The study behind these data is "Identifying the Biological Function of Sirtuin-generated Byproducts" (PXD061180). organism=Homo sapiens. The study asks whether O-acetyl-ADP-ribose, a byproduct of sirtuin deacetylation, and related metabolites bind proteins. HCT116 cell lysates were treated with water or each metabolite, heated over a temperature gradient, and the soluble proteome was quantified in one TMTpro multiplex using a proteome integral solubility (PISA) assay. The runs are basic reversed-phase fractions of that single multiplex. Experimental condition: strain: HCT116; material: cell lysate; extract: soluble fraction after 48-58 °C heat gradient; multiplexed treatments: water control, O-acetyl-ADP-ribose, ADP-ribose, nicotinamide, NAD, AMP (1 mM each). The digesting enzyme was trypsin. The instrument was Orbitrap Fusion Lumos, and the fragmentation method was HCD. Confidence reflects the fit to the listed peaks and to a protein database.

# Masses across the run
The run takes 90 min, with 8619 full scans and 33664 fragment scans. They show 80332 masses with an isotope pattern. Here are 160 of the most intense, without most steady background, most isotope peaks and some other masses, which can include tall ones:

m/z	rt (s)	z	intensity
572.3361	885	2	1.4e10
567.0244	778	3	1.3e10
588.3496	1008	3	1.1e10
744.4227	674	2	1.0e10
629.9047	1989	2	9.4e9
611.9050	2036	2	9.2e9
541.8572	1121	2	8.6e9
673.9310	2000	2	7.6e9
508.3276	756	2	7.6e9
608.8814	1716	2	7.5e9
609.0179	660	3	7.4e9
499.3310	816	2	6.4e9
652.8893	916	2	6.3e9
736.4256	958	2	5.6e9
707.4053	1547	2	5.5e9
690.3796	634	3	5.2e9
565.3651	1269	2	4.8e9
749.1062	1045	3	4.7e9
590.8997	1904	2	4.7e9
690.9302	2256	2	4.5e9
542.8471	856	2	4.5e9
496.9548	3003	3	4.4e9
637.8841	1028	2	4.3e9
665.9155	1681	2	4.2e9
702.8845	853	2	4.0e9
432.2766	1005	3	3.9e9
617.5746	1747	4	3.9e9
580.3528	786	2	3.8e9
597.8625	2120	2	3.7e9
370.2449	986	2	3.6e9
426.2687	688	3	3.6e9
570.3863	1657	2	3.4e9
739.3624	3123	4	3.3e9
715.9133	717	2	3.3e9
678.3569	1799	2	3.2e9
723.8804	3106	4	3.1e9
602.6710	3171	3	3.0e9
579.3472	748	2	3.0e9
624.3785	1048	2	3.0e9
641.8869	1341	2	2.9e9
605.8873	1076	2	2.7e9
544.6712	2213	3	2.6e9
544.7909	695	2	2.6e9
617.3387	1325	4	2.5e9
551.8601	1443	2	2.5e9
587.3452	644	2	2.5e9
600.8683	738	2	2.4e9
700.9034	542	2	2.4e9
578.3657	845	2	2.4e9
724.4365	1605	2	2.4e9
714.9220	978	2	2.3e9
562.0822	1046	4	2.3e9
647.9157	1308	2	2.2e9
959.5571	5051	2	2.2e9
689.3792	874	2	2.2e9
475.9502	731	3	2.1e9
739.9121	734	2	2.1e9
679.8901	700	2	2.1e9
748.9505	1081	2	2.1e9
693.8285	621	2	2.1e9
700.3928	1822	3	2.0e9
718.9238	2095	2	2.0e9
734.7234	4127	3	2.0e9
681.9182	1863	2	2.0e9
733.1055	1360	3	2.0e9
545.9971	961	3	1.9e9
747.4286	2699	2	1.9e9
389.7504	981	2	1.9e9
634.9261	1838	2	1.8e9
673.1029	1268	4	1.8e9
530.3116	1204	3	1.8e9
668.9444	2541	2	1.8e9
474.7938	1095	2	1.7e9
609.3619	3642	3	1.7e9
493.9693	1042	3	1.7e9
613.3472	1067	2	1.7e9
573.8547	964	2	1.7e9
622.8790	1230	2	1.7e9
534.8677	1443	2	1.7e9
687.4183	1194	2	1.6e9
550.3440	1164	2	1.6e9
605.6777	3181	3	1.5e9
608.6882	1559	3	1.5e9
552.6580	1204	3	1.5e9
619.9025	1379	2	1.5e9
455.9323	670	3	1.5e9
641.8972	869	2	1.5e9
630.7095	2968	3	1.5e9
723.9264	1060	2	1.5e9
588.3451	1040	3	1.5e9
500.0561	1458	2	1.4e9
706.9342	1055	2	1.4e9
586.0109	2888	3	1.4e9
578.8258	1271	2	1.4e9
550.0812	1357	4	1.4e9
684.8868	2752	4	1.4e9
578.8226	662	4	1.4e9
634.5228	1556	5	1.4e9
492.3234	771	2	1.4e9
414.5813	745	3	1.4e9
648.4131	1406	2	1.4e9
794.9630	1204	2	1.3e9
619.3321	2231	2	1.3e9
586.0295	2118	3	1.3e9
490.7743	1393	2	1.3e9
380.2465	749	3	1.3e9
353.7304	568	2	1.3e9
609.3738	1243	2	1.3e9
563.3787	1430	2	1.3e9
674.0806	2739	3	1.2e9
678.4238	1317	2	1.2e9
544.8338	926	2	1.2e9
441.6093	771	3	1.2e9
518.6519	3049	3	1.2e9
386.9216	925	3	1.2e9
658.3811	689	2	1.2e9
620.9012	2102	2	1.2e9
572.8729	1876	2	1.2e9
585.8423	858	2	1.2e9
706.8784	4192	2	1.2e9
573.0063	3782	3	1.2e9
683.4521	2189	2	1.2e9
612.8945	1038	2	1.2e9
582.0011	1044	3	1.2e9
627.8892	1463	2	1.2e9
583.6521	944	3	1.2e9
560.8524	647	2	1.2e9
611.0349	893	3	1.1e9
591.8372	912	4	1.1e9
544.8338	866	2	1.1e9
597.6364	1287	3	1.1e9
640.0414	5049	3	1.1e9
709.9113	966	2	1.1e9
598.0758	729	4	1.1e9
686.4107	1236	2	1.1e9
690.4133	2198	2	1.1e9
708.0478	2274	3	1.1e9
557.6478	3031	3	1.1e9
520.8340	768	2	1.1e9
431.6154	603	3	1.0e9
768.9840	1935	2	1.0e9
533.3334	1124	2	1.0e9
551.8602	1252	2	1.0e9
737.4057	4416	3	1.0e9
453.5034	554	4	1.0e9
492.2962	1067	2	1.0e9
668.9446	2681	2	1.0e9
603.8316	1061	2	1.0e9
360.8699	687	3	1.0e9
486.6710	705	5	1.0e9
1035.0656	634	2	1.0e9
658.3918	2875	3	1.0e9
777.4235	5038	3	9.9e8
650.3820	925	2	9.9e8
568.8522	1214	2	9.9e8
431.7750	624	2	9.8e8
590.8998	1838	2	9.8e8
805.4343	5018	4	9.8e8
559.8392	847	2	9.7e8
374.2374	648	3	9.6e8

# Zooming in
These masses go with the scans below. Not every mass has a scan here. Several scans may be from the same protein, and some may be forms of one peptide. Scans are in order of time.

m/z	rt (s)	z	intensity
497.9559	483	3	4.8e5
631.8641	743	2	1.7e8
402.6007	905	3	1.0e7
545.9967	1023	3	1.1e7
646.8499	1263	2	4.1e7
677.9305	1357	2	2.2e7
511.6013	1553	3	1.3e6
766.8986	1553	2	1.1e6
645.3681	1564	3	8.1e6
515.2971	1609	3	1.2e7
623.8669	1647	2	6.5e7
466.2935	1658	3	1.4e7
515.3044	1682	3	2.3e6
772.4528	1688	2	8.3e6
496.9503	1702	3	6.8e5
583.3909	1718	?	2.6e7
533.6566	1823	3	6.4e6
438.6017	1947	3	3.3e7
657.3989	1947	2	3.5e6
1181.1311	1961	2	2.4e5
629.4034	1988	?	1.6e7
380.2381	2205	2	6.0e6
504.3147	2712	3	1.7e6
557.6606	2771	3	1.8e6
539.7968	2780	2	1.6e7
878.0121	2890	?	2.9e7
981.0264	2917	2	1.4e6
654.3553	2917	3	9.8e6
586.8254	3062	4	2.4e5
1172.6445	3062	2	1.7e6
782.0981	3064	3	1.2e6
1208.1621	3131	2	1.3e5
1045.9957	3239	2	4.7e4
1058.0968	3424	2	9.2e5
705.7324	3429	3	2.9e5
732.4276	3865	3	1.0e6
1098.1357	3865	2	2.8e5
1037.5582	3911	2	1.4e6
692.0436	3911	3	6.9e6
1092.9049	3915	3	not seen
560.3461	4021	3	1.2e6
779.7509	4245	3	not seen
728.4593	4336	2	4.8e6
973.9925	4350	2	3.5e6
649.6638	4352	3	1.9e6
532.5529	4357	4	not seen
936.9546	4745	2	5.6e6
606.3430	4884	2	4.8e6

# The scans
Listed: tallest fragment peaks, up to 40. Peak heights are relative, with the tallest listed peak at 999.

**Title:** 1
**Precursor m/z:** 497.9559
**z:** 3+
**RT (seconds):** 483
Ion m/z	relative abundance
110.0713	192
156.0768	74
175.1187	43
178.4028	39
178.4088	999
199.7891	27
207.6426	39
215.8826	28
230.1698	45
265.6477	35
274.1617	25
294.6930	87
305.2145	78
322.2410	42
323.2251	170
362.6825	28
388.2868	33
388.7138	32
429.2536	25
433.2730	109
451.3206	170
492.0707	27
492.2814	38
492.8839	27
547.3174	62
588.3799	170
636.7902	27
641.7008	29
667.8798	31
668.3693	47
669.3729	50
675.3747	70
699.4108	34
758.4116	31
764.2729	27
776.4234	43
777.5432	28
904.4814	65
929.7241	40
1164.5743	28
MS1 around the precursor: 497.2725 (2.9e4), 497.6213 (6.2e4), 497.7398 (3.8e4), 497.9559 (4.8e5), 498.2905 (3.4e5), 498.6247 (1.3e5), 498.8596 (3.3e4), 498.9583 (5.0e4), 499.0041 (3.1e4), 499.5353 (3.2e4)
Top hit: (+304.21)-QNQTQHK(+304.21) (99%)
What each peak is:
imm(H)	110.0713
y2++	294.6930
whole tag	305.2145
b1	433.2730
y1	451.3206
prec-NH3+++	492.2814
b2	547.3174
y2	588.3799
b3	675.3747
y3-NH3	699.4108
b4-H2O	758.4116
b4	776.4234
b5	904.4814

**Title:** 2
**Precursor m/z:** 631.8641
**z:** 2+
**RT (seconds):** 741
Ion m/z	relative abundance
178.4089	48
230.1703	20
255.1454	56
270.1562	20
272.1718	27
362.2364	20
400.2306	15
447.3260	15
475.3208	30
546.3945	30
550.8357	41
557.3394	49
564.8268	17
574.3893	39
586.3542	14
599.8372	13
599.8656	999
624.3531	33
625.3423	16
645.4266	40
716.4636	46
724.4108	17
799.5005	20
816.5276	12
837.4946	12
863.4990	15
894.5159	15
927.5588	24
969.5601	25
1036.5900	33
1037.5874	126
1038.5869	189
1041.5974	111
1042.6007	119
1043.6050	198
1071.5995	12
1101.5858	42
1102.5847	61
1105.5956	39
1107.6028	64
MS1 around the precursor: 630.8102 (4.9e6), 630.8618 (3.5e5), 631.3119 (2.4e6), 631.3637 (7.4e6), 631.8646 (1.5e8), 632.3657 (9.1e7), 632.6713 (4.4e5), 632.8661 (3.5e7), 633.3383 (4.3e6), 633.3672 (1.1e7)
Top hit: (+304.21)-GLVAAM(+15.99)QPR (90%)
What each peak is:
y2-NH3	255.1454
y2	272.1718
b1	362.2364
y3	400.2306
a2	447.3260
b2	475.3208
a3	546.3945
b3	574.3893
prec-CH4SO++	599.8656
y6-CH4SO	625.3423
b4	645.4266
b5	716.4636
y7-CH4SO	724.4108
b6-CH4SO	799.5005
y8-CH4SO	837.4946
b6	863.4990
b7-CH4SO	927.5588

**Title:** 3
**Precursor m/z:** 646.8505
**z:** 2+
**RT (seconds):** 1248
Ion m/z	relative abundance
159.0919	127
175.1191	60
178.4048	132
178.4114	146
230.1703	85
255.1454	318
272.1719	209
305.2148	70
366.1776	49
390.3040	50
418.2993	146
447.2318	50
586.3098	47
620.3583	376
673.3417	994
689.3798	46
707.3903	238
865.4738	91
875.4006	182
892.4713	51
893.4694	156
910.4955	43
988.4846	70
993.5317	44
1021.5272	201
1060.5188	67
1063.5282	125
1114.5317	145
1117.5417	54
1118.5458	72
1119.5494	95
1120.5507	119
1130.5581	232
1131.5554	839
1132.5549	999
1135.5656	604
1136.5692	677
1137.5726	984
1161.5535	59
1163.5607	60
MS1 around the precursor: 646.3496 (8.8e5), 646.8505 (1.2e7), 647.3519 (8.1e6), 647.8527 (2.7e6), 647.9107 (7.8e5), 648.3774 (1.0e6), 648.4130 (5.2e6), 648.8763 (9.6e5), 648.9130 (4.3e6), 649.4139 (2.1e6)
Top hit: (+304.21)-LSDSWQPR (99%)
What each peak is:
imm(W)	159.0919
y1	175.1191
y2-NH3	255.1454
y2	272.1719
whole tag	305.2148
a1	390.3040
b1	418.2993
y4	586.3098
b3	620.3583
y5	673.3417
b4-H2O	689.3798
b4	707.3903
a5	865.4738
y7	875.4006
b5	893.4694
a6	993.5317
b6	1021.5272

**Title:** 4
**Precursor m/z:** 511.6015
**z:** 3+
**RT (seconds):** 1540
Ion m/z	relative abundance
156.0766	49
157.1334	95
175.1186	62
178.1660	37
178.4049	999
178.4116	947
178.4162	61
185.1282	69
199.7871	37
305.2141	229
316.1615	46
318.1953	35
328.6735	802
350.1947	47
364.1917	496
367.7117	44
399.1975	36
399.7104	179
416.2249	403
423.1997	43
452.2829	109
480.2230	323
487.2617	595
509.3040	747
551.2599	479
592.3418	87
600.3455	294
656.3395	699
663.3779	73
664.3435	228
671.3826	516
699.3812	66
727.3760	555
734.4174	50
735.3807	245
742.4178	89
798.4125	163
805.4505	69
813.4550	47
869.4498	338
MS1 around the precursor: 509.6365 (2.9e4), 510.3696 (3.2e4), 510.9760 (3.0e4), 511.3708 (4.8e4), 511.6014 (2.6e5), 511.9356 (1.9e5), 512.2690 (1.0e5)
Top hit: (+304.21)-FGM(+15.99)AAALAGTM(+15.99)R (99%)
What each peak is:
y1	175.1186
whole tag	305.2141
y4-CH4SO	416.2249
y3	423.1997
b1	452.2829
y4	480.2230
y5-CH4SO	487.2617
b2	509.3040
y5	551.2599
b3-CH4SO	592.3418
y6-CH4SO	600.3455
b3	656.3395
b4-CH4SO	663.3779
y6	664.3435
y7-CH4SO	671.3826
a4	699.3812
b4	727.3760
b5-CH4SO	734.4174
y7	735.3807
y8-CH4SO	742.4178
b5	798.4125
b6-CH4SO	805.4505
y9-CH4SO	813.4550
b6	869.4498

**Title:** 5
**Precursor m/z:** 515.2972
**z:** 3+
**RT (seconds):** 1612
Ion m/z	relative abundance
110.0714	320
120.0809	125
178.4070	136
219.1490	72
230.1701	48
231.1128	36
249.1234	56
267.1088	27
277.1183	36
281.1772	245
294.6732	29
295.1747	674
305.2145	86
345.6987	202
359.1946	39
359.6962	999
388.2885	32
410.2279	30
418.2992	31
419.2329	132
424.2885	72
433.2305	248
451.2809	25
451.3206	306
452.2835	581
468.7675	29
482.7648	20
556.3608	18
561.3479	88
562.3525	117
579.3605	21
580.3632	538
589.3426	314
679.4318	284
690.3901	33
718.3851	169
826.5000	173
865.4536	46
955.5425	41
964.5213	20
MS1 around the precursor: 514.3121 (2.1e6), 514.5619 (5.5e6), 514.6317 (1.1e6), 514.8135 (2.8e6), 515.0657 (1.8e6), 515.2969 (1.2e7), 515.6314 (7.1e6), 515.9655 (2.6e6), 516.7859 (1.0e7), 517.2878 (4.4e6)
Top hit: (+304.21)-FHEFVEK(+304.21) (99%)
What each peak is:
imm(H)	110.0714
imm(F)	120.0809
internal EF-CO	249.1234
internal HE	267.1088
internal EF	277.1183
b2++	295.1747
whole tag	305.2145
b3++	359.6962
a1	424.2885
b4++	433.2305
y1	451.3206
b1	452.2835
b5++	482.7648
a2	561.3479
y2-H2O	562.3525
y2	580.3632
b2	589.3426
y3	679.4318
a3	690.3901
b3	718.3851
y4	826.5000
b4	865.4536
y5	955.5425
b5	964.5213

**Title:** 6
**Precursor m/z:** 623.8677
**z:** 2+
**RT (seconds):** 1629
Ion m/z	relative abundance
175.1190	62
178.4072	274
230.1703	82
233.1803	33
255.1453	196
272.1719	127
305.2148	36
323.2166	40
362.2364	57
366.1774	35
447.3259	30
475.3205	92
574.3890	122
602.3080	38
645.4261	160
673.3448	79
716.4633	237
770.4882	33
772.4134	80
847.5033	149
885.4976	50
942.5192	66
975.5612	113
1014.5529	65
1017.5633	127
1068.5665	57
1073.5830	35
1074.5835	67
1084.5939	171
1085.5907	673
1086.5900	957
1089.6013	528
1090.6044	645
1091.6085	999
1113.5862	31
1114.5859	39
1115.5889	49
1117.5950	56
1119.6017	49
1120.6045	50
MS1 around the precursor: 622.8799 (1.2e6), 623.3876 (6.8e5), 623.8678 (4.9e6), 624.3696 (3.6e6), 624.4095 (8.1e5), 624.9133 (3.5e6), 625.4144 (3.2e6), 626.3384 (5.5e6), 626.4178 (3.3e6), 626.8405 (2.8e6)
Compared with scan 2, this peptide measures about 15.99 Da lighter. Shared peaks include that scan's b1, b2, b3, b4, b5 and y2. Shifted by that mass: that scan's b6 to 847.5033.
Top hit: (+304.21)-GLVAAMQPR (99%)
What each peak is:
y1	175.1190
y2-NH3	255.1453
y2	272.1719
whole tag	305.2148
b1	362.2364
a2	447.3259
b2	475.3205
b3	574.3890
y5	602.3080
b4	645.4261
y6	673.3448
b5	716.4633
y7	772.4134
b6	847.5033
y8	885.4976
b7	975.5612

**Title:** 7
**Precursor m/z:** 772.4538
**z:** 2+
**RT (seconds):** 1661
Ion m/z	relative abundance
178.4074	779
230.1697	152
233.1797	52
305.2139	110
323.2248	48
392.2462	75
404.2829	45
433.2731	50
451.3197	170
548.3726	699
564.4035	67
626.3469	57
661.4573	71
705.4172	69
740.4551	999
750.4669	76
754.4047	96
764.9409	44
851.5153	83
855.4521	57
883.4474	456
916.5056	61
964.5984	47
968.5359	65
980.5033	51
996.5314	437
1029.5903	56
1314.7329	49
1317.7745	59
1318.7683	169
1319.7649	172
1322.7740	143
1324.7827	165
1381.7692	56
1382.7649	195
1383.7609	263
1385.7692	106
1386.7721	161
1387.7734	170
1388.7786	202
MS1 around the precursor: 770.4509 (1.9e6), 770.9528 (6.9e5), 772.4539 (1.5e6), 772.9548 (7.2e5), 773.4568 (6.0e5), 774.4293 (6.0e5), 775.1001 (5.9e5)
Top hit: (+304.21)-SSFQEIPK(+304.21) (99%)
What each peak is:
whole tag	305.2139
b1	392.2462
y1	451.3197
y2	548.3726
b3	626.3469
y3	661.4573
b4	754.4047
a5	855.4521
b5	883.4474
a6	968.5359
b6	996.5314

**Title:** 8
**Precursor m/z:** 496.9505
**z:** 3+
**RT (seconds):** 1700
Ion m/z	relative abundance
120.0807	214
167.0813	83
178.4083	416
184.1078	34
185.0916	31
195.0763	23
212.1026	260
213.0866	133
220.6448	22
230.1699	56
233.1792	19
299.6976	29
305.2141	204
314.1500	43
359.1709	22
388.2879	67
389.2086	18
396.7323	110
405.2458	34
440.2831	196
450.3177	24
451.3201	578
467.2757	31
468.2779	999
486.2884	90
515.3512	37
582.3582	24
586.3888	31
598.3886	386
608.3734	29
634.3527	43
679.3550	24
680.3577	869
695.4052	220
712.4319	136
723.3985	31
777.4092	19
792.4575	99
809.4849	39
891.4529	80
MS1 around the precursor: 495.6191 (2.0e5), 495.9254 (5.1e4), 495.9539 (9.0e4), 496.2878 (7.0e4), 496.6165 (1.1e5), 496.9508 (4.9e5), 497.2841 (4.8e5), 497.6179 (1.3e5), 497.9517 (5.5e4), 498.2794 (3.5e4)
Top hit: (+304.21)-YPDPNFK(+304.21) (98%)
What each peak is:
imm(F)	120.0807
internal PN-CO	184.1078
internal PD-CO	185.0916
internal PN	212.1026
internal PD	213.0866
y2++	299.6976
whole tag	305.2141
internal PNF	359.1709
y4-NH3++	396.7323
y4++	405.2458
a1	440.2831
y1	451.3201
b1	468.2779
y2	598.3886
b3	680.3577
y3-NH3	695.4052
y3	712.4319
b4	777.4092
y4-NH3	792.4575
y4	809.4849
b5	891.4529

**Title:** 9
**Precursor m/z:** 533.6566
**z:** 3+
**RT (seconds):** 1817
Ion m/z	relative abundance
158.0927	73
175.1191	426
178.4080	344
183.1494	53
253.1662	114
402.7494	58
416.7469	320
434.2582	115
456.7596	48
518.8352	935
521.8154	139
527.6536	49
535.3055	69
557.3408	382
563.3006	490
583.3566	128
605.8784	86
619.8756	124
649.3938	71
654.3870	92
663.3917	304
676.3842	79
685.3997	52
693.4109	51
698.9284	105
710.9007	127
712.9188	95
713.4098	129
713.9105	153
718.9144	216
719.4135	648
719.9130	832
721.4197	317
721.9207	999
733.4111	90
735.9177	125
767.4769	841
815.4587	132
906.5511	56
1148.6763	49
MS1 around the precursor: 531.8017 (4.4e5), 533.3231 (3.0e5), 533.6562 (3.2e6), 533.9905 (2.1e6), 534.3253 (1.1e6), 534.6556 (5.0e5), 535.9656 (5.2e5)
Top hit: (+304.21)-EELRPLPVSVR (99%)
What each peak is:
y1-NH3	158.0927
y1	175.1191
b4++	416.7469
b1	434.2582
b5-NH3++	456.7596
y9++	518.8352
b6++	521.8154
prec-H2O+++	527.6536
a2	535.3055
y5	557.3408
b2	563.3006
y10++	583.3566
b8++	619.8756
b9-H2O++	654.3870
b9++	663.3917
b3	676.3842
b10++	712.9188
y7	767.4769
b4-NH3	815.4587
y8-NH3	906.5511
y10-NH3	1148.6763

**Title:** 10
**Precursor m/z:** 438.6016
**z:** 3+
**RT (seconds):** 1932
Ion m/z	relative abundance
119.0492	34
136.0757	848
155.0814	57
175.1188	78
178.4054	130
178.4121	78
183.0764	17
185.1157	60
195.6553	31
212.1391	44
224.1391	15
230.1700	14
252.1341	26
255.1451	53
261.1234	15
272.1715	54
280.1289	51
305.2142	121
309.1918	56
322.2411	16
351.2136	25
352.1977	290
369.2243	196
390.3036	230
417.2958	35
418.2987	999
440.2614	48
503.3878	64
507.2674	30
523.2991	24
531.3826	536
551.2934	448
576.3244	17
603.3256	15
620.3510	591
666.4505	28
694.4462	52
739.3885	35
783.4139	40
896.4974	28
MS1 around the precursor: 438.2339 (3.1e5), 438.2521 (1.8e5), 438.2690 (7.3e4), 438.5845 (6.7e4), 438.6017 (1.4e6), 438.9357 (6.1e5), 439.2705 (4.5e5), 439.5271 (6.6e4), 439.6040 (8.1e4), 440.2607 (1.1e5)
Top hit: (+304.21)-IIYPT(-18.01)APPR (90%)
What each peak is:
imm(Y)	136.0757
internal T(-18.01)A	155.0814
y1	175.1188
y3++	185.1157
internal PT(-18.01)A	252.1341
y2-NH3	255.1451
internal YP	261.1234
y2	272.1715
whole tag	305.2142
y3-H2O	351.2136
y3-NH3	352.1977
y3	369.2243
a1	390.3036
b1	418.2987
y4	440.2614
a2	503.3878
y5	523.2991
b2	531.3826
y6-NH3	603.3256
y6	620.3510
a3	666.4505
b3	694.4462
y7	783.4139
y8	896.4974

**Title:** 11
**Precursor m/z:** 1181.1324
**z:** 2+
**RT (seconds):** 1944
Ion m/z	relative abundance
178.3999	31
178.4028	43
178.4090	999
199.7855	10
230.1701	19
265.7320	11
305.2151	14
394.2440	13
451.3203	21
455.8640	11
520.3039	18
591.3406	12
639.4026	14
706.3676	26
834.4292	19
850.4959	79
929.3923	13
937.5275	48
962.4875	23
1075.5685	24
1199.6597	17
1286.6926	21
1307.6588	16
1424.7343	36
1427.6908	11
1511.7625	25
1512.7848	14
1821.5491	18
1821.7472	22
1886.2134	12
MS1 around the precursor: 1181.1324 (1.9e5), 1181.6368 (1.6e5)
Top hit: (+304.21)-SQAN(+0.98)GAGALSYVSPNTSK(+304.21) (99%)
What each peak is:
whole tag	305.2151
y1	451.3203
b2	520.3039
b3	591.3406
y3	639.4026
b4	706.3676
b6	834.4292
y5	850.4959
y6	937.5275
b8	962.4875
b9	1075.5685
y8	1199.6597
y9	1286.6926
b11-H2O	1307.6588
b12	1424.7343
b13	1511.7625

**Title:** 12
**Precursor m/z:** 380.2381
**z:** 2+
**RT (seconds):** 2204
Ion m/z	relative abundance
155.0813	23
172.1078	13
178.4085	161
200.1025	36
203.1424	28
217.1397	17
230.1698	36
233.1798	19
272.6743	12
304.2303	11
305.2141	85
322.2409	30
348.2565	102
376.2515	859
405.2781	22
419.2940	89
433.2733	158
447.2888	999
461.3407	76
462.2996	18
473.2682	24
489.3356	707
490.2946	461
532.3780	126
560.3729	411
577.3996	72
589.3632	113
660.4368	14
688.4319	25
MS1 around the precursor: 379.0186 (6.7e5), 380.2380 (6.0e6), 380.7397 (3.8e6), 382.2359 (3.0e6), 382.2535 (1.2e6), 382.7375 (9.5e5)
Top hit: no reliable match

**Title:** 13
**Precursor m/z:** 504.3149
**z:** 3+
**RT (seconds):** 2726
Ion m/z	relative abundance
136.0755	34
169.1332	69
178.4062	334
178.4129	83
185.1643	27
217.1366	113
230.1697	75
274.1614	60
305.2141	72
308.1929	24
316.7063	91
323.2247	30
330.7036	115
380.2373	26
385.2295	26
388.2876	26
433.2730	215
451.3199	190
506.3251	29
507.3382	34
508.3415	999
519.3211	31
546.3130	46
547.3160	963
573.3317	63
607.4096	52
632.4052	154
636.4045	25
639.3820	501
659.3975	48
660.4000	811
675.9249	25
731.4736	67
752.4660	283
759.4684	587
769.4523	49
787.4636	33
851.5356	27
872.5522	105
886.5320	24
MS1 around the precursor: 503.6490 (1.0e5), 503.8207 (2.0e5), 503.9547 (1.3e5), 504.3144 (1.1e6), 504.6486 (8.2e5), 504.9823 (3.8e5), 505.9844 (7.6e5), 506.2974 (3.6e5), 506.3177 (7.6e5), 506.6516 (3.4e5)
Top hit: (+304.21)-QNLVIMGK(+304.21) (99%)
What each peak is:
whole tag	305.2141
b1	433.2730
y1	451.3199
y2	508.3415
a2	519.3211
b2	547.3160
a3	632.4052
y3	639.3820
b3	660.4000
a4	731.4736
y4	752.4660
b4	759.4684
y5	851.5356
b5	872.5522

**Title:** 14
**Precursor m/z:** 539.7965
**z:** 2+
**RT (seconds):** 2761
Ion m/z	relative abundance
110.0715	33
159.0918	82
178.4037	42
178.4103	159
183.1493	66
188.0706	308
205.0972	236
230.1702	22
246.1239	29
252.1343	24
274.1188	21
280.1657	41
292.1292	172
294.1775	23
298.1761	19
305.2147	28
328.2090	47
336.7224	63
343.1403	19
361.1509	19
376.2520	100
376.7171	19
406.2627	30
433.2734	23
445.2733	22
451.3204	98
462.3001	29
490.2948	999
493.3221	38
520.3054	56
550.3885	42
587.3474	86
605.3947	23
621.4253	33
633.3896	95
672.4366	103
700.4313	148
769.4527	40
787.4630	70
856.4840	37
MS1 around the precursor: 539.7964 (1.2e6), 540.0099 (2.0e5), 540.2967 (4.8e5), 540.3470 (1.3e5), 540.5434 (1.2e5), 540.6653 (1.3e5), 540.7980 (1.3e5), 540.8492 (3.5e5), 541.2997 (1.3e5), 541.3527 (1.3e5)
Top hit: (+304.21)-ANPISSW (99%)
What each peak is:
imm(W)	159.0918
y1	205.0972
y2-H2O	274.1188
internal PIS-H2O	280.1657
y2	292.1292
internal PIS	298.1761
whole tag	305.2147
y3-H2O	361.1509
b1	376.2520
a2	462.3001
b2	490.2948
b3	587.3474
a4	672.4366
b4	700.4313
b5-H2O	769.4527
b5	787.4630
b6-H2O	856.4840

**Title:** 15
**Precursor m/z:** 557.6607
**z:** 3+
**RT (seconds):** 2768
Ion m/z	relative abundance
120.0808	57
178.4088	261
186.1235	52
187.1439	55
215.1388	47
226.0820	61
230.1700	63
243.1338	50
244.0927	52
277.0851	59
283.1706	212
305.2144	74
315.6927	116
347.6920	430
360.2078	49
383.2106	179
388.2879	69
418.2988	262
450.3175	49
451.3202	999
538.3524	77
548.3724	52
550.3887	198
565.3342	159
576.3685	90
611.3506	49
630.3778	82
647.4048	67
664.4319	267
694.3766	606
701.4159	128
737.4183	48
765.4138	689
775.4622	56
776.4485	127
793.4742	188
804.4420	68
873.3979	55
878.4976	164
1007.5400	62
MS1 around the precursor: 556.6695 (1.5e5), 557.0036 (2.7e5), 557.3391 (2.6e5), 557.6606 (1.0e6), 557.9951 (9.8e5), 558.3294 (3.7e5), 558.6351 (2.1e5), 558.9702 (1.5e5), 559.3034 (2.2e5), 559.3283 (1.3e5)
Top hit: (+304.21)-IM(+15.99)EAIENVK(+304.21) (99%)
What each peak is:
internal IE-CO	215.1388
internal EN-H2O	226.0820
internal IE	243.1338
internal EN	244.0927
internal M(+15.99)E	277.0851
whole tag	305.2144
b1	418.2988
y1	451.3202
y2	550.3887
b2	565.3342
b3-CH4SO	630.3778
y3-NH3	647.4048
y3	664.4319
b3	694.3766
b4-CH4SO	701.4159
a4	737.4183
b4	765.4138
y4-H2O	775.4622
y4-NH3	776.4485
y4	793.4742
b5	878.4976
b6	1007.5400

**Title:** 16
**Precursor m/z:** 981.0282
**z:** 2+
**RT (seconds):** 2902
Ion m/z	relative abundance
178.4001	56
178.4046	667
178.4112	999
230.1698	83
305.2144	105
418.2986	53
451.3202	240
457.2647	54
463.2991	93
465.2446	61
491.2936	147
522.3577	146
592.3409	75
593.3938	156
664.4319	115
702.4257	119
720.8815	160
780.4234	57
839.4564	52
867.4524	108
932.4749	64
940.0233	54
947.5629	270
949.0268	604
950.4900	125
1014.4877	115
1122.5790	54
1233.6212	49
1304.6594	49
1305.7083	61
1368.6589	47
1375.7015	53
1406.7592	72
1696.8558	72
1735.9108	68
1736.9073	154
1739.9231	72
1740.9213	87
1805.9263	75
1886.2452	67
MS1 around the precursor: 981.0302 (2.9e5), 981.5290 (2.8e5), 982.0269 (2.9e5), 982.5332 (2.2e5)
Top hit: (+304.21)-WTSTSM(+15.99)PWAAAK(+304.21) (99%)
What each peak is:
whole tag	305.2144
y1	451.3202
a1	463.2991
b1	491.2936
y2	522.3577
b2	592.3409
y3	593.3938
y4	664.4319
b4	780.4234
a5	839.4564
b5	867.4524
y6	947.5629
prec-CH4SO++	949.0268
b6-CH4SO	950.4900
b6	1014.4877
b8-CH4SO	1233.6212
b9-CH4SO	1304.6594
y10-CH4SO	1305.7083
b9	1368.6589
b10-CH4SO	1375.7015
y11-CH4SO	1406.7592

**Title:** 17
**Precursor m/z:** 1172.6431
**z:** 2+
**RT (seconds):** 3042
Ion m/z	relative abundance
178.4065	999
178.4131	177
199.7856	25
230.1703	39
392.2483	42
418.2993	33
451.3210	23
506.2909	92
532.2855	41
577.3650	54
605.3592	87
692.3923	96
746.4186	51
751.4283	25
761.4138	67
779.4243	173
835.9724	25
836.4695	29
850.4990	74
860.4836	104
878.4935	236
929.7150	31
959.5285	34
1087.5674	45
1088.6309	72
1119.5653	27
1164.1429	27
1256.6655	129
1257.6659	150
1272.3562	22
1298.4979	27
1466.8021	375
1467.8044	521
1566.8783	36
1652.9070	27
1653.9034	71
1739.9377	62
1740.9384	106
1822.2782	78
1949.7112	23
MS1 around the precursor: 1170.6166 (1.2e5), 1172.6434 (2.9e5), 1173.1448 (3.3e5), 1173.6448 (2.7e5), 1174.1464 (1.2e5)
Top hit: (+304.21)-SNVSSVPLPAENVTITAGQR (99%)
What each peak is:
b1	392.2483
b2	506.2909
y5	532.2855
a3	577.3650
b3	605.3592
b4	692.3923
y7	746.4186
a5	751.4283
b5-H2O	761.4138
b5	779.4243
a6	850.4990
b6-H2O	860.4836
b6	878.4935
y9	959.5285
b8	1088.6309
prec-NH3++	1164.1429
y12	1256.6655
y12 isotope	1257.6659
y14	1466.8021
y14 isotope	1467.8044
y16	1652.9070
y17	1739.9377
y17 isotope	1740.9384

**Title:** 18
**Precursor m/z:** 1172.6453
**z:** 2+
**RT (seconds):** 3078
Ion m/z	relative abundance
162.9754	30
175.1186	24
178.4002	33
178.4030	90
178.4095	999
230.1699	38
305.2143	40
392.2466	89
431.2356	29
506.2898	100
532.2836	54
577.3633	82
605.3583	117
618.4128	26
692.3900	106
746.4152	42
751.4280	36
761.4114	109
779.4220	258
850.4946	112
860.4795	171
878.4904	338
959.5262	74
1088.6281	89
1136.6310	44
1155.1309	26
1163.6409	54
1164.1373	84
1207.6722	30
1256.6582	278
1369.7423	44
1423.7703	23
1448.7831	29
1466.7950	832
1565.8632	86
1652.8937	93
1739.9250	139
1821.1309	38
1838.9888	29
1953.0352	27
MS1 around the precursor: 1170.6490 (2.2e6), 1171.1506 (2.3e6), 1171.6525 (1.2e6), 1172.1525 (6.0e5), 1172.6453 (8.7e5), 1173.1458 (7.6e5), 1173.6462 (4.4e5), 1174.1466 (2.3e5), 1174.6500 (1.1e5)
The same precursor as scan 17. Shared peaks include that scan's b8, y5, y7, y9, y12, y14, y16 and y17.
Top hit: (+304.21)-SNVSSVPLPAENVTITAGQR (99%)
What each peak is:
y1	175.1186
whole tag	305.2143
b1	392.2466
y4	431.2356
b2	506.2898
y5	532.2836
a3	577.3633
b3	605.3583
b4	692.3900
y7	746.4152
a5	751.4280
b5-H2O	761.4114
b5	779.4220
a6	850.4946
b6-H2O	860.4795
b6	878.4904
y9	959.5262
b8	1088.6281
prec-H2O++	1163.6409
prec-NH3++	1164.1373
y12	1256.6582
y13	1369.7423
y14-H2O	1448.7831
y14	1466.7950
y15	1565.8632
y16	1652.8937
y17	1739.9250
y18	1838.9888
y19	1953.0352

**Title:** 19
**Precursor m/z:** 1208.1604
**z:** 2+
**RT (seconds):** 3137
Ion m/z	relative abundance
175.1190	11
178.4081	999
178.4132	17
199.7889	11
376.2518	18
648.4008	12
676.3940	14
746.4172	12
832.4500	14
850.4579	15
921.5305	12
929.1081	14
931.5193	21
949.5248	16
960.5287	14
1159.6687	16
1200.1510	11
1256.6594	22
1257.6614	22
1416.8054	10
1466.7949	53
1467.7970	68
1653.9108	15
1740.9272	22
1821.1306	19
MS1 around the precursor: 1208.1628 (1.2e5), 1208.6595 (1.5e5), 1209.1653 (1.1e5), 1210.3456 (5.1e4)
Against scan 18, the neutral mass is about 71.03 Da heavier. The peaks in common include that scan's y1, y7, y12 and y14. Shifted by that mass: scan 18's b3 to 676.3940 (b4 here), b5 to 850.4579 (b6 here), b6 to 949.5248 (b7 here), b8 to 1159.6687 (b9 here).
Top hit: (+304.21)-ASNVSSVPLPAENVTITAGQR (90%)
What each peak is:
y1	175.1190
b1	376.2518
a4	648.4008
b4	676.3940
y7	746.4172
b6-H2O	832.4500
b6	850.4579
a7	921.5305
b7-H2O	931.5193
b7	949.5248
b9	1159.6687
y12	1256.6594
y12 isotope	1257.6614
y14	1466.7949
y14 isotope	1467.7970

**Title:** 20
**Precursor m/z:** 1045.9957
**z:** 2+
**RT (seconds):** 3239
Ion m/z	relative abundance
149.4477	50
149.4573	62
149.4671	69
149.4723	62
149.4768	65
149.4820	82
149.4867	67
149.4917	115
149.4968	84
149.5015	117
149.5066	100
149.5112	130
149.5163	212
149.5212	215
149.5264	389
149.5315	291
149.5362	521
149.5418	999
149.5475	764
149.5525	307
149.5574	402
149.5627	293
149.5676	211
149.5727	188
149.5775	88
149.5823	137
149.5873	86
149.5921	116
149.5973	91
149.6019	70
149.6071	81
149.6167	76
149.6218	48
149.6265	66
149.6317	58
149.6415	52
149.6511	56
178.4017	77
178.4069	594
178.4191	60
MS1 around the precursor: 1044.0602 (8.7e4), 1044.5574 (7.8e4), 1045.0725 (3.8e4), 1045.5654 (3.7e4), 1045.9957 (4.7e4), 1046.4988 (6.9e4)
Top hit: none found

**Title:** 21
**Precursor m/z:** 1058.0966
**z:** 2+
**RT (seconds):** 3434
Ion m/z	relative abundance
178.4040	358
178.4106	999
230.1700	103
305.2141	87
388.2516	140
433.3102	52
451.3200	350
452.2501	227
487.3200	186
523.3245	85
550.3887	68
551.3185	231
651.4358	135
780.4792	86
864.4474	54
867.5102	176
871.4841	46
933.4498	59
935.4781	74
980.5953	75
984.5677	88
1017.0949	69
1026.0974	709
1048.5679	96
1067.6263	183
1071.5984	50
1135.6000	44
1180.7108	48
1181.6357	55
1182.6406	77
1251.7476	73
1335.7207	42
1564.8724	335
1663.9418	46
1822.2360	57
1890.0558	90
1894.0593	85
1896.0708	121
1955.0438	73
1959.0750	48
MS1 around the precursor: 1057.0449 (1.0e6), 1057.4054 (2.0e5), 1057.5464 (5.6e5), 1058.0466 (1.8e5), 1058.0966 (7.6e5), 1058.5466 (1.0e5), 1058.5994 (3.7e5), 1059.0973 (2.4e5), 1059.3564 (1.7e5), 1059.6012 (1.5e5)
Top hit: (+304.21)-M(+15.99)VPSEAISLSETVK(+304.21) (99%)
What each peak is:
whole tag	305.2141
y1-H2O	433.3102
y1	451.3200
b1	452.2501
b2-CH4SO	487.3200
a2	523.3245
y2	550.3887
b2	551.3185
y3	651.4358
y4	780.4792
b5	864.4474
y5	867.5102
b6-CH4SO	871.4841
b6	935.4781
y6	980.5953
b7-CH4SO	984.5677
prec-CH4SO++	1026.0974
b7	1048.5679
y7	1067.6263
b8-CH4SO	1071.5984
b8	1135.6000
y8	1180.7108
y9	1251.7476
b10	1335.7207
y12	1564.8724
y13	1663.9418

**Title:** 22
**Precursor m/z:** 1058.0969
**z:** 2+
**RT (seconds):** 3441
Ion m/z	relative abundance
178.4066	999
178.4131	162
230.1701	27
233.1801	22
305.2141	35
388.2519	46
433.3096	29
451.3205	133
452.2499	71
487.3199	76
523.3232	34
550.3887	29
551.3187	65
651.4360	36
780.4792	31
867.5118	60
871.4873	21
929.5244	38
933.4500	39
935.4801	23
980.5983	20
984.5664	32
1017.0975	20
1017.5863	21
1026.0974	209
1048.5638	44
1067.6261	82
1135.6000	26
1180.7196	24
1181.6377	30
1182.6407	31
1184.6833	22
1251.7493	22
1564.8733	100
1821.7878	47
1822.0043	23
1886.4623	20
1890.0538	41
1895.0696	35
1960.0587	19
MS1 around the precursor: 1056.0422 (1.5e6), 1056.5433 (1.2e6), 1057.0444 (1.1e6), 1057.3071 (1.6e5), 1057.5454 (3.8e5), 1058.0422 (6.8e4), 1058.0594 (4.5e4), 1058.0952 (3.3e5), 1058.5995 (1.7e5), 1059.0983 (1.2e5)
The same precursor as scan 21 and at about the same time. Recurring here: that scan's y3, y4, y5, y6, y7, y8, y9 and y12.
Top hit: (+304.21)-M(+15.99)VPSEAISLSETVK(+304.21) (99%)
What each peak is:
whole tag	305.2141
y1-H2O	433.3096
y1	451.3205
b1	452.2499
b2-CH4SO	487.3199
a2	523.3232
y2	550.3887
b2	551.3187
y3	651.4360
y4	780.4792
y5	867.5118
b6-CH4SO	871.4873
b6	935.4801
y6	980.5983
b7-CH4SO	984.5664
prec-CH4SO++	1026.0974
b7	1048.5638
y7	1067.6261
b8	1135.6000
y8	1180.7196
b9-CH4SO	1184.6833
y9	1251.7493
y12	1564.8733

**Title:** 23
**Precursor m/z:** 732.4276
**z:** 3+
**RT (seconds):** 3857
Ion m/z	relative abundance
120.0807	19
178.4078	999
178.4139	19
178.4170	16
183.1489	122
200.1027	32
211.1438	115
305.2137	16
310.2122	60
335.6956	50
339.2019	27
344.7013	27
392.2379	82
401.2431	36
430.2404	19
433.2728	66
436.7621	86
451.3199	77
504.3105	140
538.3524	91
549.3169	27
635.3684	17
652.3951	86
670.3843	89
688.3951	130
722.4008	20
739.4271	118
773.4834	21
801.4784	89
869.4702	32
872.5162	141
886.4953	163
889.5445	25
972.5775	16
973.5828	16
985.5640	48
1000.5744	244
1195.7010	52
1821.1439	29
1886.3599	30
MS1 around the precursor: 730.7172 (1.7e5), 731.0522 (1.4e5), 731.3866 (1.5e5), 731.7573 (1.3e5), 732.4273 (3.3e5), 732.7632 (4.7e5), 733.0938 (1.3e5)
Top hit: (+304.21)-QAPSLAQPLVFSNSK(+304.21) (99%)
What each peak is:
imm(F)	120.0807
internal PL-CO	183.1489
internal AQ	200.1027
internal PL	211.1438
whole tag	305.2137
internal PLV	310.2122
internal QPL	339.2019
b1	433.2728
y1	451.3199
b2	504.3105
y2	538.3524
y3-NH3	635.3684
y3	652.3951
b4-H2O	670.3843
b4	688.3951
y4-NH3	722.4008
y4	739.4271
a5	773.4834
b5	801.4784
y5-NH3	869.4702
b6	872.5162
y5	886.4953
a7	972.5775
a7 isotope	973.5828
y6	985.5640
b7	1000.5744
y8	1195.7010

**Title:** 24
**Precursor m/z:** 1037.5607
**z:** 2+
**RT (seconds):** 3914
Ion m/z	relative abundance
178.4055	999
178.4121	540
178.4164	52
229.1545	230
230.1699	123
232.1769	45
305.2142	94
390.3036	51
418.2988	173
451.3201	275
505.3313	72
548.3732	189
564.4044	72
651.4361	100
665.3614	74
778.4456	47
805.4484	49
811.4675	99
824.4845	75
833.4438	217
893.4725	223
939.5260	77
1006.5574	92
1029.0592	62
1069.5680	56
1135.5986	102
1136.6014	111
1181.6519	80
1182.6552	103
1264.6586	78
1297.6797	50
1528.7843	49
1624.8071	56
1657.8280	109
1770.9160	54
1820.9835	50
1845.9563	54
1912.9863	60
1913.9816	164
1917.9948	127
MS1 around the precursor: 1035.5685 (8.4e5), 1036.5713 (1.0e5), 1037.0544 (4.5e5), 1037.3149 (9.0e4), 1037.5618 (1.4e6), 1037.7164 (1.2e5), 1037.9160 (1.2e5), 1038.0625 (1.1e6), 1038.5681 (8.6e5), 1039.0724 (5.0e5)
Top hit: (+304.21)-LSC(+57.02)LDLEQC(+57.02)SLK(+304.21) (99%)
What each peak is:
whole tag	305.2142
a1	390.3036
b1	418.2988
y1	451.3201
b2	505.3313
y2	564.4044
y3	651.4361
b3	665.3614
b4	778.4456
y4	811.4675
b5	893.4725
y5	939.5260
b6	1006.5574
b7	1135.5986
b7 isotope	1136.6014
y7	1181.6519
y7 isotope	1182.6552

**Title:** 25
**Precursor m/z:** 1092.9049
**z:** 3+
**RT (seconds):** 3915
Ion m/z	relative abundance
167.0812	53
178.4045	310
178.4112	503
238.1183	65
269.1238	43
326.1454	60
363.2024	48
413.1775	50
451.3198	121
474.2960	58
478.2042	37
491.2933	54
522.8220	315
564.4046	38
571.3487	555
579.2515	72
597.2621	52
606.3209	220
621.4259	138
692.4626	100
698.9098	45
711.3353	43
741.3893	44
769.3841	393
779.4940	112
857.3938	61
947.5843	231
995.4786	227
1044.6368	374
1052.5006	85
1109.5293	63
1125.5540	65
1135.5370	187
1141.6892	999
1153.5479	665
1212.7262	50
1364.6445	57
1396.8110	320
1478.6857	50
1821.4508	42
Top hit: (+304.21)-WDYPEGTPNGGSTTLPSAPPPASAGLK(+304.21) (99%)
What each peak is:
internal PNG	269.1238
internal PNGG	326.1454
internal APPP	363.2024
internal PNGGS	413.1775
y1	451.3198
y7++	474.2960
b1	491.2933
y8++	522.8220
y2	564.4046
y9++	571.3487
b2	606.3209
y3	621.4259
y4	692.4626
y12++	698.9098
a3	741.3893
b3	769.3841
y5	779.4940
y7	947.5843
b5	995.4786
y8	1044.6368
b6	1052.5006
a7	1125.5540
b7-H2O	1135.5370
y9	1141.6892
b7	1153.5479
y10	1212.7262
b9	1364.6445
y12	1396.8110
b11	1478.6857

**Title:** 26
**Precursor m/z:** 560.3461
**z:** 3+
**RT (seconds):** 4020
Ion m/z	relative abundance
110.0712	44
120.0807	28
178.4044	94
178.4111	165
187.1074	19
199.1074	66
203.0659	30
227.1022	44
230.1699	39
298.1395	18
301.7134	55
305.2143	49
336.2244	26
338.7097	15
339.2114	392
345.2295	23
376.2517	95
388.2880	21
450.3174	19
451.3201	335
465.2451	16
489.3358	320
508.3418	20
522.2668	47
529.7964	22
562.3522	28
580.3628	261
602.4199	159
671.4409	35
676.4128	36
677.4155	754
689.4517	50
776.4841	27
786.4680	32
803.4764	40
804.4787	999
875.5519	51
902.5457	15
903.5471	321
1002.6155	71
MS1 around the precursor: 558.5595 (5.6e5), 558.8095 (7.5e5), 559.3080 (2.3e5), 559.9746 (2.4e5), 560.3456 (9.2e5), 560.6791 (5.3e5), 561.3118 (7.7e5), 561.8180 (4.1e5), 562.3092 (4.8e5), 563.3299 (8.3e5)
Top hit: (+304.21)-ALLSDVVPEK(+304.21) (99%)
What each peak is:
internal PE-CO	199.1074
internal SD	203.0659
internal PE	227.1022
whole tag	305.2143
y3++	339.2114
b1	376.2517
y1	451.3201
b2	489.3358
y2-H2O	562.3522
y2	580.3628
b3	602.4199
b4-H2O	671.4409
y3	677.4155
b4	689.4517
y4	776.4841
b5-H2O	786.4680
b5	804.4787
y5	875.5519
b6	903.5471
b7	1002.6155

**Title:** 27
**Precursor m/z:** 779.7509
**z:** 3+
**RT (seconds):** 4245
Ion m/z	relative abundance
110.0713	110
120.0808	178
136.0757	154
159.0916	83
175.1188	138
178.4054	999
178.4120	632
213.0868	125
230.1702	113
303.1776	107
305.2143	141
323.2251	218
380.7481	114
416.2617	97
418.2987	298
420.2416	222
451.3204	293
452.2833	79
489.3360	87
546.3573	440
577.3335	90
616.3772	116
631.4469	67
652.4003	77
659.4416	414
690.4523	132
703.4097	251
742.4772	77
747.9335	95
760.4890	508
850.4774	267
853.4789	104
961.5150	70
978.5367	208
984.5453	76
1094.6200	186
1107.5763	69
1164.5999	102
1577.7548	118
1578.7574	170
Top hit: (+304.21)-LQITPDSNGEQFSSLIQR (99%)
What each peak is:
imm(F)	120.0808
y1	175.1188
internal PD	213.0868
y2	303.1776
whole tag	305.2143
y3	416.2617
b1	418.2987
b2	546.3573
y5	616.3772
a3	631.4469
b3	659.4416
y6	703.4097
b4-H2O	742.4772
b4	760.4890
y7	850.4774
y8-NH3	961.5150
y8	978.5367
y9	1107.5763
y10	1164.5999
y14	1577.7548
y14 isotope	1578.7574

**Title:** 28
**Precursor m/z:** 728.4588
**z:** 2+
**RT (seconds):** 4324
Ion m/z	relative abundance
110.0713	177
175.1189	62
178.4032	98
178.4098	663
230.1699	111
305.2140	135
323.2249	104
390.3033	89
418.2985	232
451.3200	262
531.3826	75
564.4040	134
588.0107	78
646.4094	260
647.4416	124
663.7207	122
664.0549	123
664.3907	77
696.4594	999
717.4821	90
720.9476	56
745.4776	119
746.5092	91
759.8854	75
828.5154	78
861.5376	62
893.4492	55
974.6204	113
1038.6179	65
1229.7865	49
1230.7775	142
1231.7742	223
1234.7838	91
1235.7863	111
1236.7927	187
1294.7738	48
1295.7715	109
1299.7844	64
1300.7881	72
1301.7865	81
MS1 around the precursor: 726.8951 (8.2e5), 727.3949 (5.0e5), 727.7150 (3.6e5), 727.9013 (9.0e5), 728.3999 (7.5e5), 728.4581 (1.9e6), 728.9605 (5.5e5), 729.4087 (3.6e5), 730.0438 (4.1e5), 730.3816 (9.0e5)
Top hit: (+304.21)-ILDVM(+15.99)LK(+304.21) (99%)
What each peak is:
whole tag	305.2140
a1	390.3033
b1	418.2985
y1	451.3200
b2	531.3826
y2	564.4040
b3	646.4094
y3-CH4SO	647.4416
prec-CH4SO++	696.4594
a4	717.4821
b4	745.4776
y4-CH4SO	746.5092
b5-CH4SO	828.5154
y5-CH4SO	861.5376
y6-CH4SO	974.6204
y6	1038.6179

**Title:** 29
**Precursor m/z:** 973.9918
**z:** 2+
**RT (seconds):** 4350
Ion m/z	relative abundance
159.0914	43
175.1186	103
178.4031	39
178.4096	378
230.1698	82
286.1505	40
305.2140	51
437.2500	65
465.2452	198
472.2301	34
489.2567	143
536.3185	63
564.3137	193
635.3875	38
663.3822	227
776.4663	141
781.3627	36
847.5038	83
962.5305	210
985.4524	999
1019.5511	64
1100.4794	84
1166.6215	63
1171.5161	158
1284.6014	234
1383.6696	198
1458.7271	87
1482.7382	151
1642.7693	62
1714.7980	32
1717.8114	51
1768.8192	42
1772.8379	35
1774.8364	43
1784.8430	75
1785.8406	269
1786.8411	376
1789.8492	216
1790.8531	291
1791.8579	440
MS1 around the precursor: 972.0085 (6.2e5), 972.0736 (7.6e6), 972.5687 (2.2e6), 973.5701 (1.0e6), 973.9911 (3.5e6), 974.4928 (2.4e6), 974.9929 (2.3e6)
Top hit: (+304.21)-C(+57.02)VVLADGFYEWQR (99%)
What each peak is:
imm(W)	159.0914
y1	175.1186
y2-NH3	286.1505
whole tag	305.2140
a1	437.2500
b1	465.2452
y3-NH3	472.2301
y3	489.2567
a2	536.3185
b2	564.3137
a3	635.3875
b3	663.3822
b4	776.4663
y5	781.3627
b5	847.5038
b6	962.5305
y7	985.4524
b7	1019.5511
y8	1100.4794
b8	1166.6215
y9	1171.5161
y10	1284.6014
y11	1383.6696
b10	1458.7271
y12	1482.7382

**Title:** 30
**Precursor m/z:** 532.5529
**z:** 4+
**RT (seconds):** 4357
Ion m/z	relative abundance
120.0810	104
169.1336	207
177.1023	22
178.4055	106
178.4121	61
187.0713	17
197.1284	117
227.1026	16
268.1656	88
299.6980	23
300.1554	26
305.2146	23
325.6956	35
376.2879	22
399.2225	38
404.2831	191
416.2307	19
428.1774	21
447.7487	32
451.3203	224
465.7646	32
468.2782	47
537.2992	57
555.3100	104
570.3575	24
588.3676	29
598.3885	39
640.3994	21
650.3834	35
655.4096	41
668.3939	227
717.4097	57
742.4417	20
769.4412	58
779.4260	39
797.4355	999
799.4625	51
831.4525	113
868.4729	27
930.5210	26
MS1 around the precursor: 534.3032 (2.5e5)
Top hit: (+304.21)-VPSENVLGEVGSGFK(+304.21) (99%)
What each peak is:
imm(F)	120.0810
y2++	299.6980
internal LGE	300.1554
whole tag	305.2146
a1	376.2879
internal VLGE	399.2225
b1	404.2831
internal PSEN	428.1774
y1	451.3203
b3-H2O	570.3575
b3	588.3676
y2	598.3885
y3	655.4096
b4	717.4097
y4	742.4417
y5	799.4625
b5	831.4525
b6	930.5210

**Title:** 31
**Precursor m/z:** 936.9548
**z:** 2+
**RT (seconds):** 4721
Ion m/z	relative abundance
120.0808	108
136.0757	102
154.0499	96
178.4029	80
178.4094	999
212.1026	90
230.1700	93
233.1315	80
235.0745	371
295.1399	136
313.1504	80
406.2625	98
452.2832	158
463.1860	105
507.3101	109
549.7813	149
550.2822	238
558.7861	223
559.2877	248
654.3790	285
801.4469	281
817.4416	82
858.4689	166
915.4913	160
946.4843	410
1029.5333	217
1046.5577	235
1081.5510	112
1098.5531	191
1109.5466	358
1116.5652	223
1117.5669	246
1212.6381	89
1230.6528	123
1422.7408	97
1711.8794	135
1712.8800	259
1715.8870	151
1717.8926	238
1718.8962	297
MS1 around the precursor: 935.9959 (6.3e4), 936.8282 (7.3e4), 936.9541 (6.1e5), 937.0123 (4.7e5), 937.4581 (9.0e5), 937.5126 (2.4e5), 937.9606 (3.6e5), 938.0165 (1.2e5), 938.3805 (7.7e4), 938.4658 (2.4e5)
Top hit: (+304.21)-TTFFGGNSISM(+15.99)IDY (99%)
What each peak is:
imm(F)	120.0808
imm(Y)	136.0757
b1	406.2625
internal SM(+15.99)ID	463.1860
b2	507.3101
b3	654.3790
b4	801.4469
b5	858.4689
b6	915.4913
b7	1029.5333
b8-H2O	1098.5531
b8	1116.5652
b8 isotope	1117.5669

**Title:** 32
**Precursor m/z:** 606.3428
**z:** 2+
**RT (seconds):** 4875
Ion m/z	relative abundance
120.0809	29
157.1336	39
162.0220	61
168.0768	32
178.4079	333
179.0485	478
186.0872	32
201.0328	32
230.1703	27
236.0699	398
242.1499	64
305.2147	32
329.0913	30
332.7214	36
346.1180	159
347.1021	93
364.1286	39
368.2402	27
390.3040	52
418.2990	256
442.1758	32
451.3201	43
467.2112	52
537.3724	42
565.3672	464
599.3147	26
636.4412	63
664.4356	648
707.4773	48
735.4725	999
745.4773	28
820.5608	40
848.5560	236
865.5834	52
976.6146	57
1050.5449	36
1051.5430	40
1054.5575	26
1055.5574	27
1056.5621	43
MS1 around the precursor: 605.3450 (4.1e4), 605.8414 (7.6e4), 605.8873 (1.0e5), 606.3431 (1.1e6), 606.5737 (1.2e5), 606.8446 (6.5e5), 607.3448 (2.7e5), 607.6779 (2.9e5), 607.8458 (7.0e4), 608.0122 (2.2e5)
Top hit: (+304.21)-LFVALQGC(+57.02) (99%)
What each peak is:
imm(F)	120.0809
y1	179.0485
internal QG	186.0872
y2	236.0699
internal LQ	242.1499
whole tag	305.2147
y3-H2O	346.1180
y3-NH3	347.1021
y3	364.1286
a1	390.3040
b1	418.2990
a2	537.3724
b2	565.3672
a3	636.4412
b3	664.4356
a4	707.4773
b4	735.4725
a5	820.5608
b5	848.5560
b6	976.6146

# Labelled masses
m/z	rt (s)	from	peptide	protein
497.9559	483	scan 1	(+304.21)-QNQTQHK(+304.21)	UBAP2L
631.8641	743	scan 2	(+304.21)-GLVAAM(+15.99)QPR	PSMD2
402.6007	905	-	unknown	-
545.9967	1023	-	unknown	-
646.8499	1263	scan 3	(+304.21)-LSDSWQPR	CD109
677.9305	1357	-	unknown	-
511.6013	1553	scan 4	(+304.21)-FGM(+15.99)AAALAGTM(+15.99)R	ACADVL
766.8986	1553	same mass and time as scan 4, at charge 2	(+304.21)-FGM(+15.99)AAALAGTM(+15.99)R	ACADVL
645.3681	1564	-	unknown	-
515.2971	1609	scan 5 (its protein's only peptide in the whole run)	(+304.21)-FHEFVEK(+304.21)	HIF1AN (rests on one peptide)
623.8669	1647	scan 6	(+304.21)-GLVAAMQPR	PSMD2
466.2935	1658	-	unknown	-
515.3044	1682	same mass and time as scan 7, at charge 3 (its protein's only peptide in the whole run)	(+304.21)-SSFQEIPK(+304.21)	EFCAB14 (rests on one peptide)
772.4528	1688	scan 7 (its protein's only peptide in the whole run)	(+304.21)-SSFQEIPK(+304.21)	EFCAB14 (rests on one peptide)
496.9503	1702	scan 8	(+304.21)-YPDPNFK(+304.21)	DDB2
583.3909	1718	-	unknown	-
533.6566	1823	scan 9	(+304.21)-EELRPLPVSVR	PSMD2
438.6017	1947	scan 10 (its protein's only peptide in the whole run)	(+304.21)-IIYPT(-18.01)APPR	LYPLAL1 (rests on one peptide)
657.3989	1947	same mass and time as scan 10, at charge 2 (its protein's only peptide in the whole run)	(+304.21)-IIYPT(-18.01)APPR	LYPLAL1 (rests on one peptide)
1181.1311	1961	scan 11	(+304.21)-SQAN(+0.98)GAGALSYVSPNTSK(+304.21)	PARN
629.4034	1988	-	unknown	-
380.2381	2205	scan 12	unknown	-
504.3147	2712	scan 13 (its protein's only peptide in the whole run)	(+304.21)-QNLVIMGK(+304.21)	DHFR (rests on one peptide)
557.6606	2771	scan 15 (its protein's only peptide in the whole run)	(+304.21)-IM(+15.99)EAIENVK(+304.21)	PUS7L (rests on one peptide)
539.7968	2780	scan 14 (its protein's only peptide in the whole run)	(+304.21)-ANPISSW	C2orf76 (rests on one peptide)
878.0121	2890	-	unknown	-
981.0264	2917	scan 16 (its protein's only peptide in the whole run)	(+304.21)-WTSTSM(+15.99)PWAAAK(+304.21)	ASRGL1 (rests on one peptide)
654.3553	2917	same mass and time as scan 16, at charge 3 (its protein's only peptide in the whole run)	(+304.21)-WTSTSM(+15.99)PWAAAK(+304.21)	ASRGL1 (rests on one peptide)
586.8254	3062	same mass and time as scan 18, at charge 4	(+304.21)-SNVSSVPLPAENVTITAGQR	UBAP2L
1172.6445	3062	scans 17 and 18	(+304.21)-SNVSSVPLPAENVTITAGQR	UBAP2L
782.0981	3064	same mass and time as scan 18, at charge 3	(+304.21)-SNVSSVPLPAENVTITAGQR	UBAP2L
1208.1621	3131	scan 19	(+304.21)-ASNVSSVPLPAENVTITAGQR	UBAP2L
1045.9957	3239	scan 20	unknown	-
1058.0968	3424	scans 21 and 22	(+304.21)-M(+15.99)VPSEAISLSETVK(+304.21)	CD109
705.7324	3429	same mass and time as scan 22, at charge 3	(+304.21)-M(+15.99)VPSEAISLSETVK(+304.21)	CD109
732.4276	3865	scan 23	(+304.21)-QAPSLAQPLVFSNSK(+304.21)	UBAP2L
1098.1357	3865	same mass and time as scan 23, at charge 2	(+304.21)-QAPSLAQPLVFSNSK(+304.21)	UBAP2L
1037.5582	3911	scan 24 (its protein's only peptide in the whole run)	(+304.21)-LSC(+57.02)LDLEQC(+57.02)SLK(+304.21)	MALT1 (rests on one peptide)
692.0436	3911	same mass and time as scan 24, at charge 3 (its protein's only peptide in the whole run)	(+304.21)-LSC(+57.02)LDLEQC(+57.02)SLK(+304.21)	MALT1 (rests on one peptide)
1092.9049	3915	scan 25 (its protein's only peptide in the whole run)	(+304.21)-WDYPEGTPNGGSTTLPSAPPPASAGLK(+304.21)	NBDY (rests on one peptide)
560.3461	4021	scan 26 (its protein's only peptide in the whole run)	(+304.21)-ALLSDVVPEK(+304.21)	MFSD9 (rests on one peptide)
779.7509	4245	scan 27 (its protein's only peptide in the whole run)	(+304.21)-LQITPDSNGEQFSSLIQR	NEDD4L (rests on one peptide)
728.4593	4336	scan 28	(+304.21)-ILDVM(+15.99)LK(+304.21)	CCDC134
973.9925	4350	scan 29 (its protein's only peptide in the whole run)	(+304.21)-C(+57.02)VVLADGFYEWQR	HMCES (rests on one peptide)
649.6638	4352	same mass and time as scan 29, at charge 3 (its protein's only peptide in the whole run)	(+304.21)-C(+57.02)VVLADGFYEWQR	HMCES (rests on one peptide)
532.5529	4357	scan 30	(+304.21)-VPSENVLGEVGSGFK(+304.21)	ACADVL
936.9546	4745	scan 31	(+304.21)-TTFFGGNSISM(+15.99)IDY	GSTO1
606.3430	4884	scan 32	(+304.21)-LFVALQGC(+57.02)	ACADVL

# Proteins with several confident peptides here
- Scans 1, 17, 18, 19 and 23: 4 peptides of Ubiquitin-associated protein 2-like (UBAP2L, Q14157). These scans cover residues 20-26, 261-281 and 306-320 of its 1087 residues.
- Scans 2, 6 and 9: 2 peptides of 26S proteasome non-ATPase regulatory subunit 2 (PSMD2, Q13200). These scans cover residues 820-828 and 835-845 of its 908 residues.
- Scans 3, 21 and 22: 2 peptides of CD109 antigen (CD109, Q6YHK3). These scans cover residues 1131-1138 and 1325-1338 of its 1445 residues.
- Scans 4, 30 and 32: 3 peptides of Very long-chain specific acyl-CoA dehydrogenase, mitochondrial (ACADVL, P49748). These scans cover residues 317-331, 342-353 and 470-477 of its 655 residues.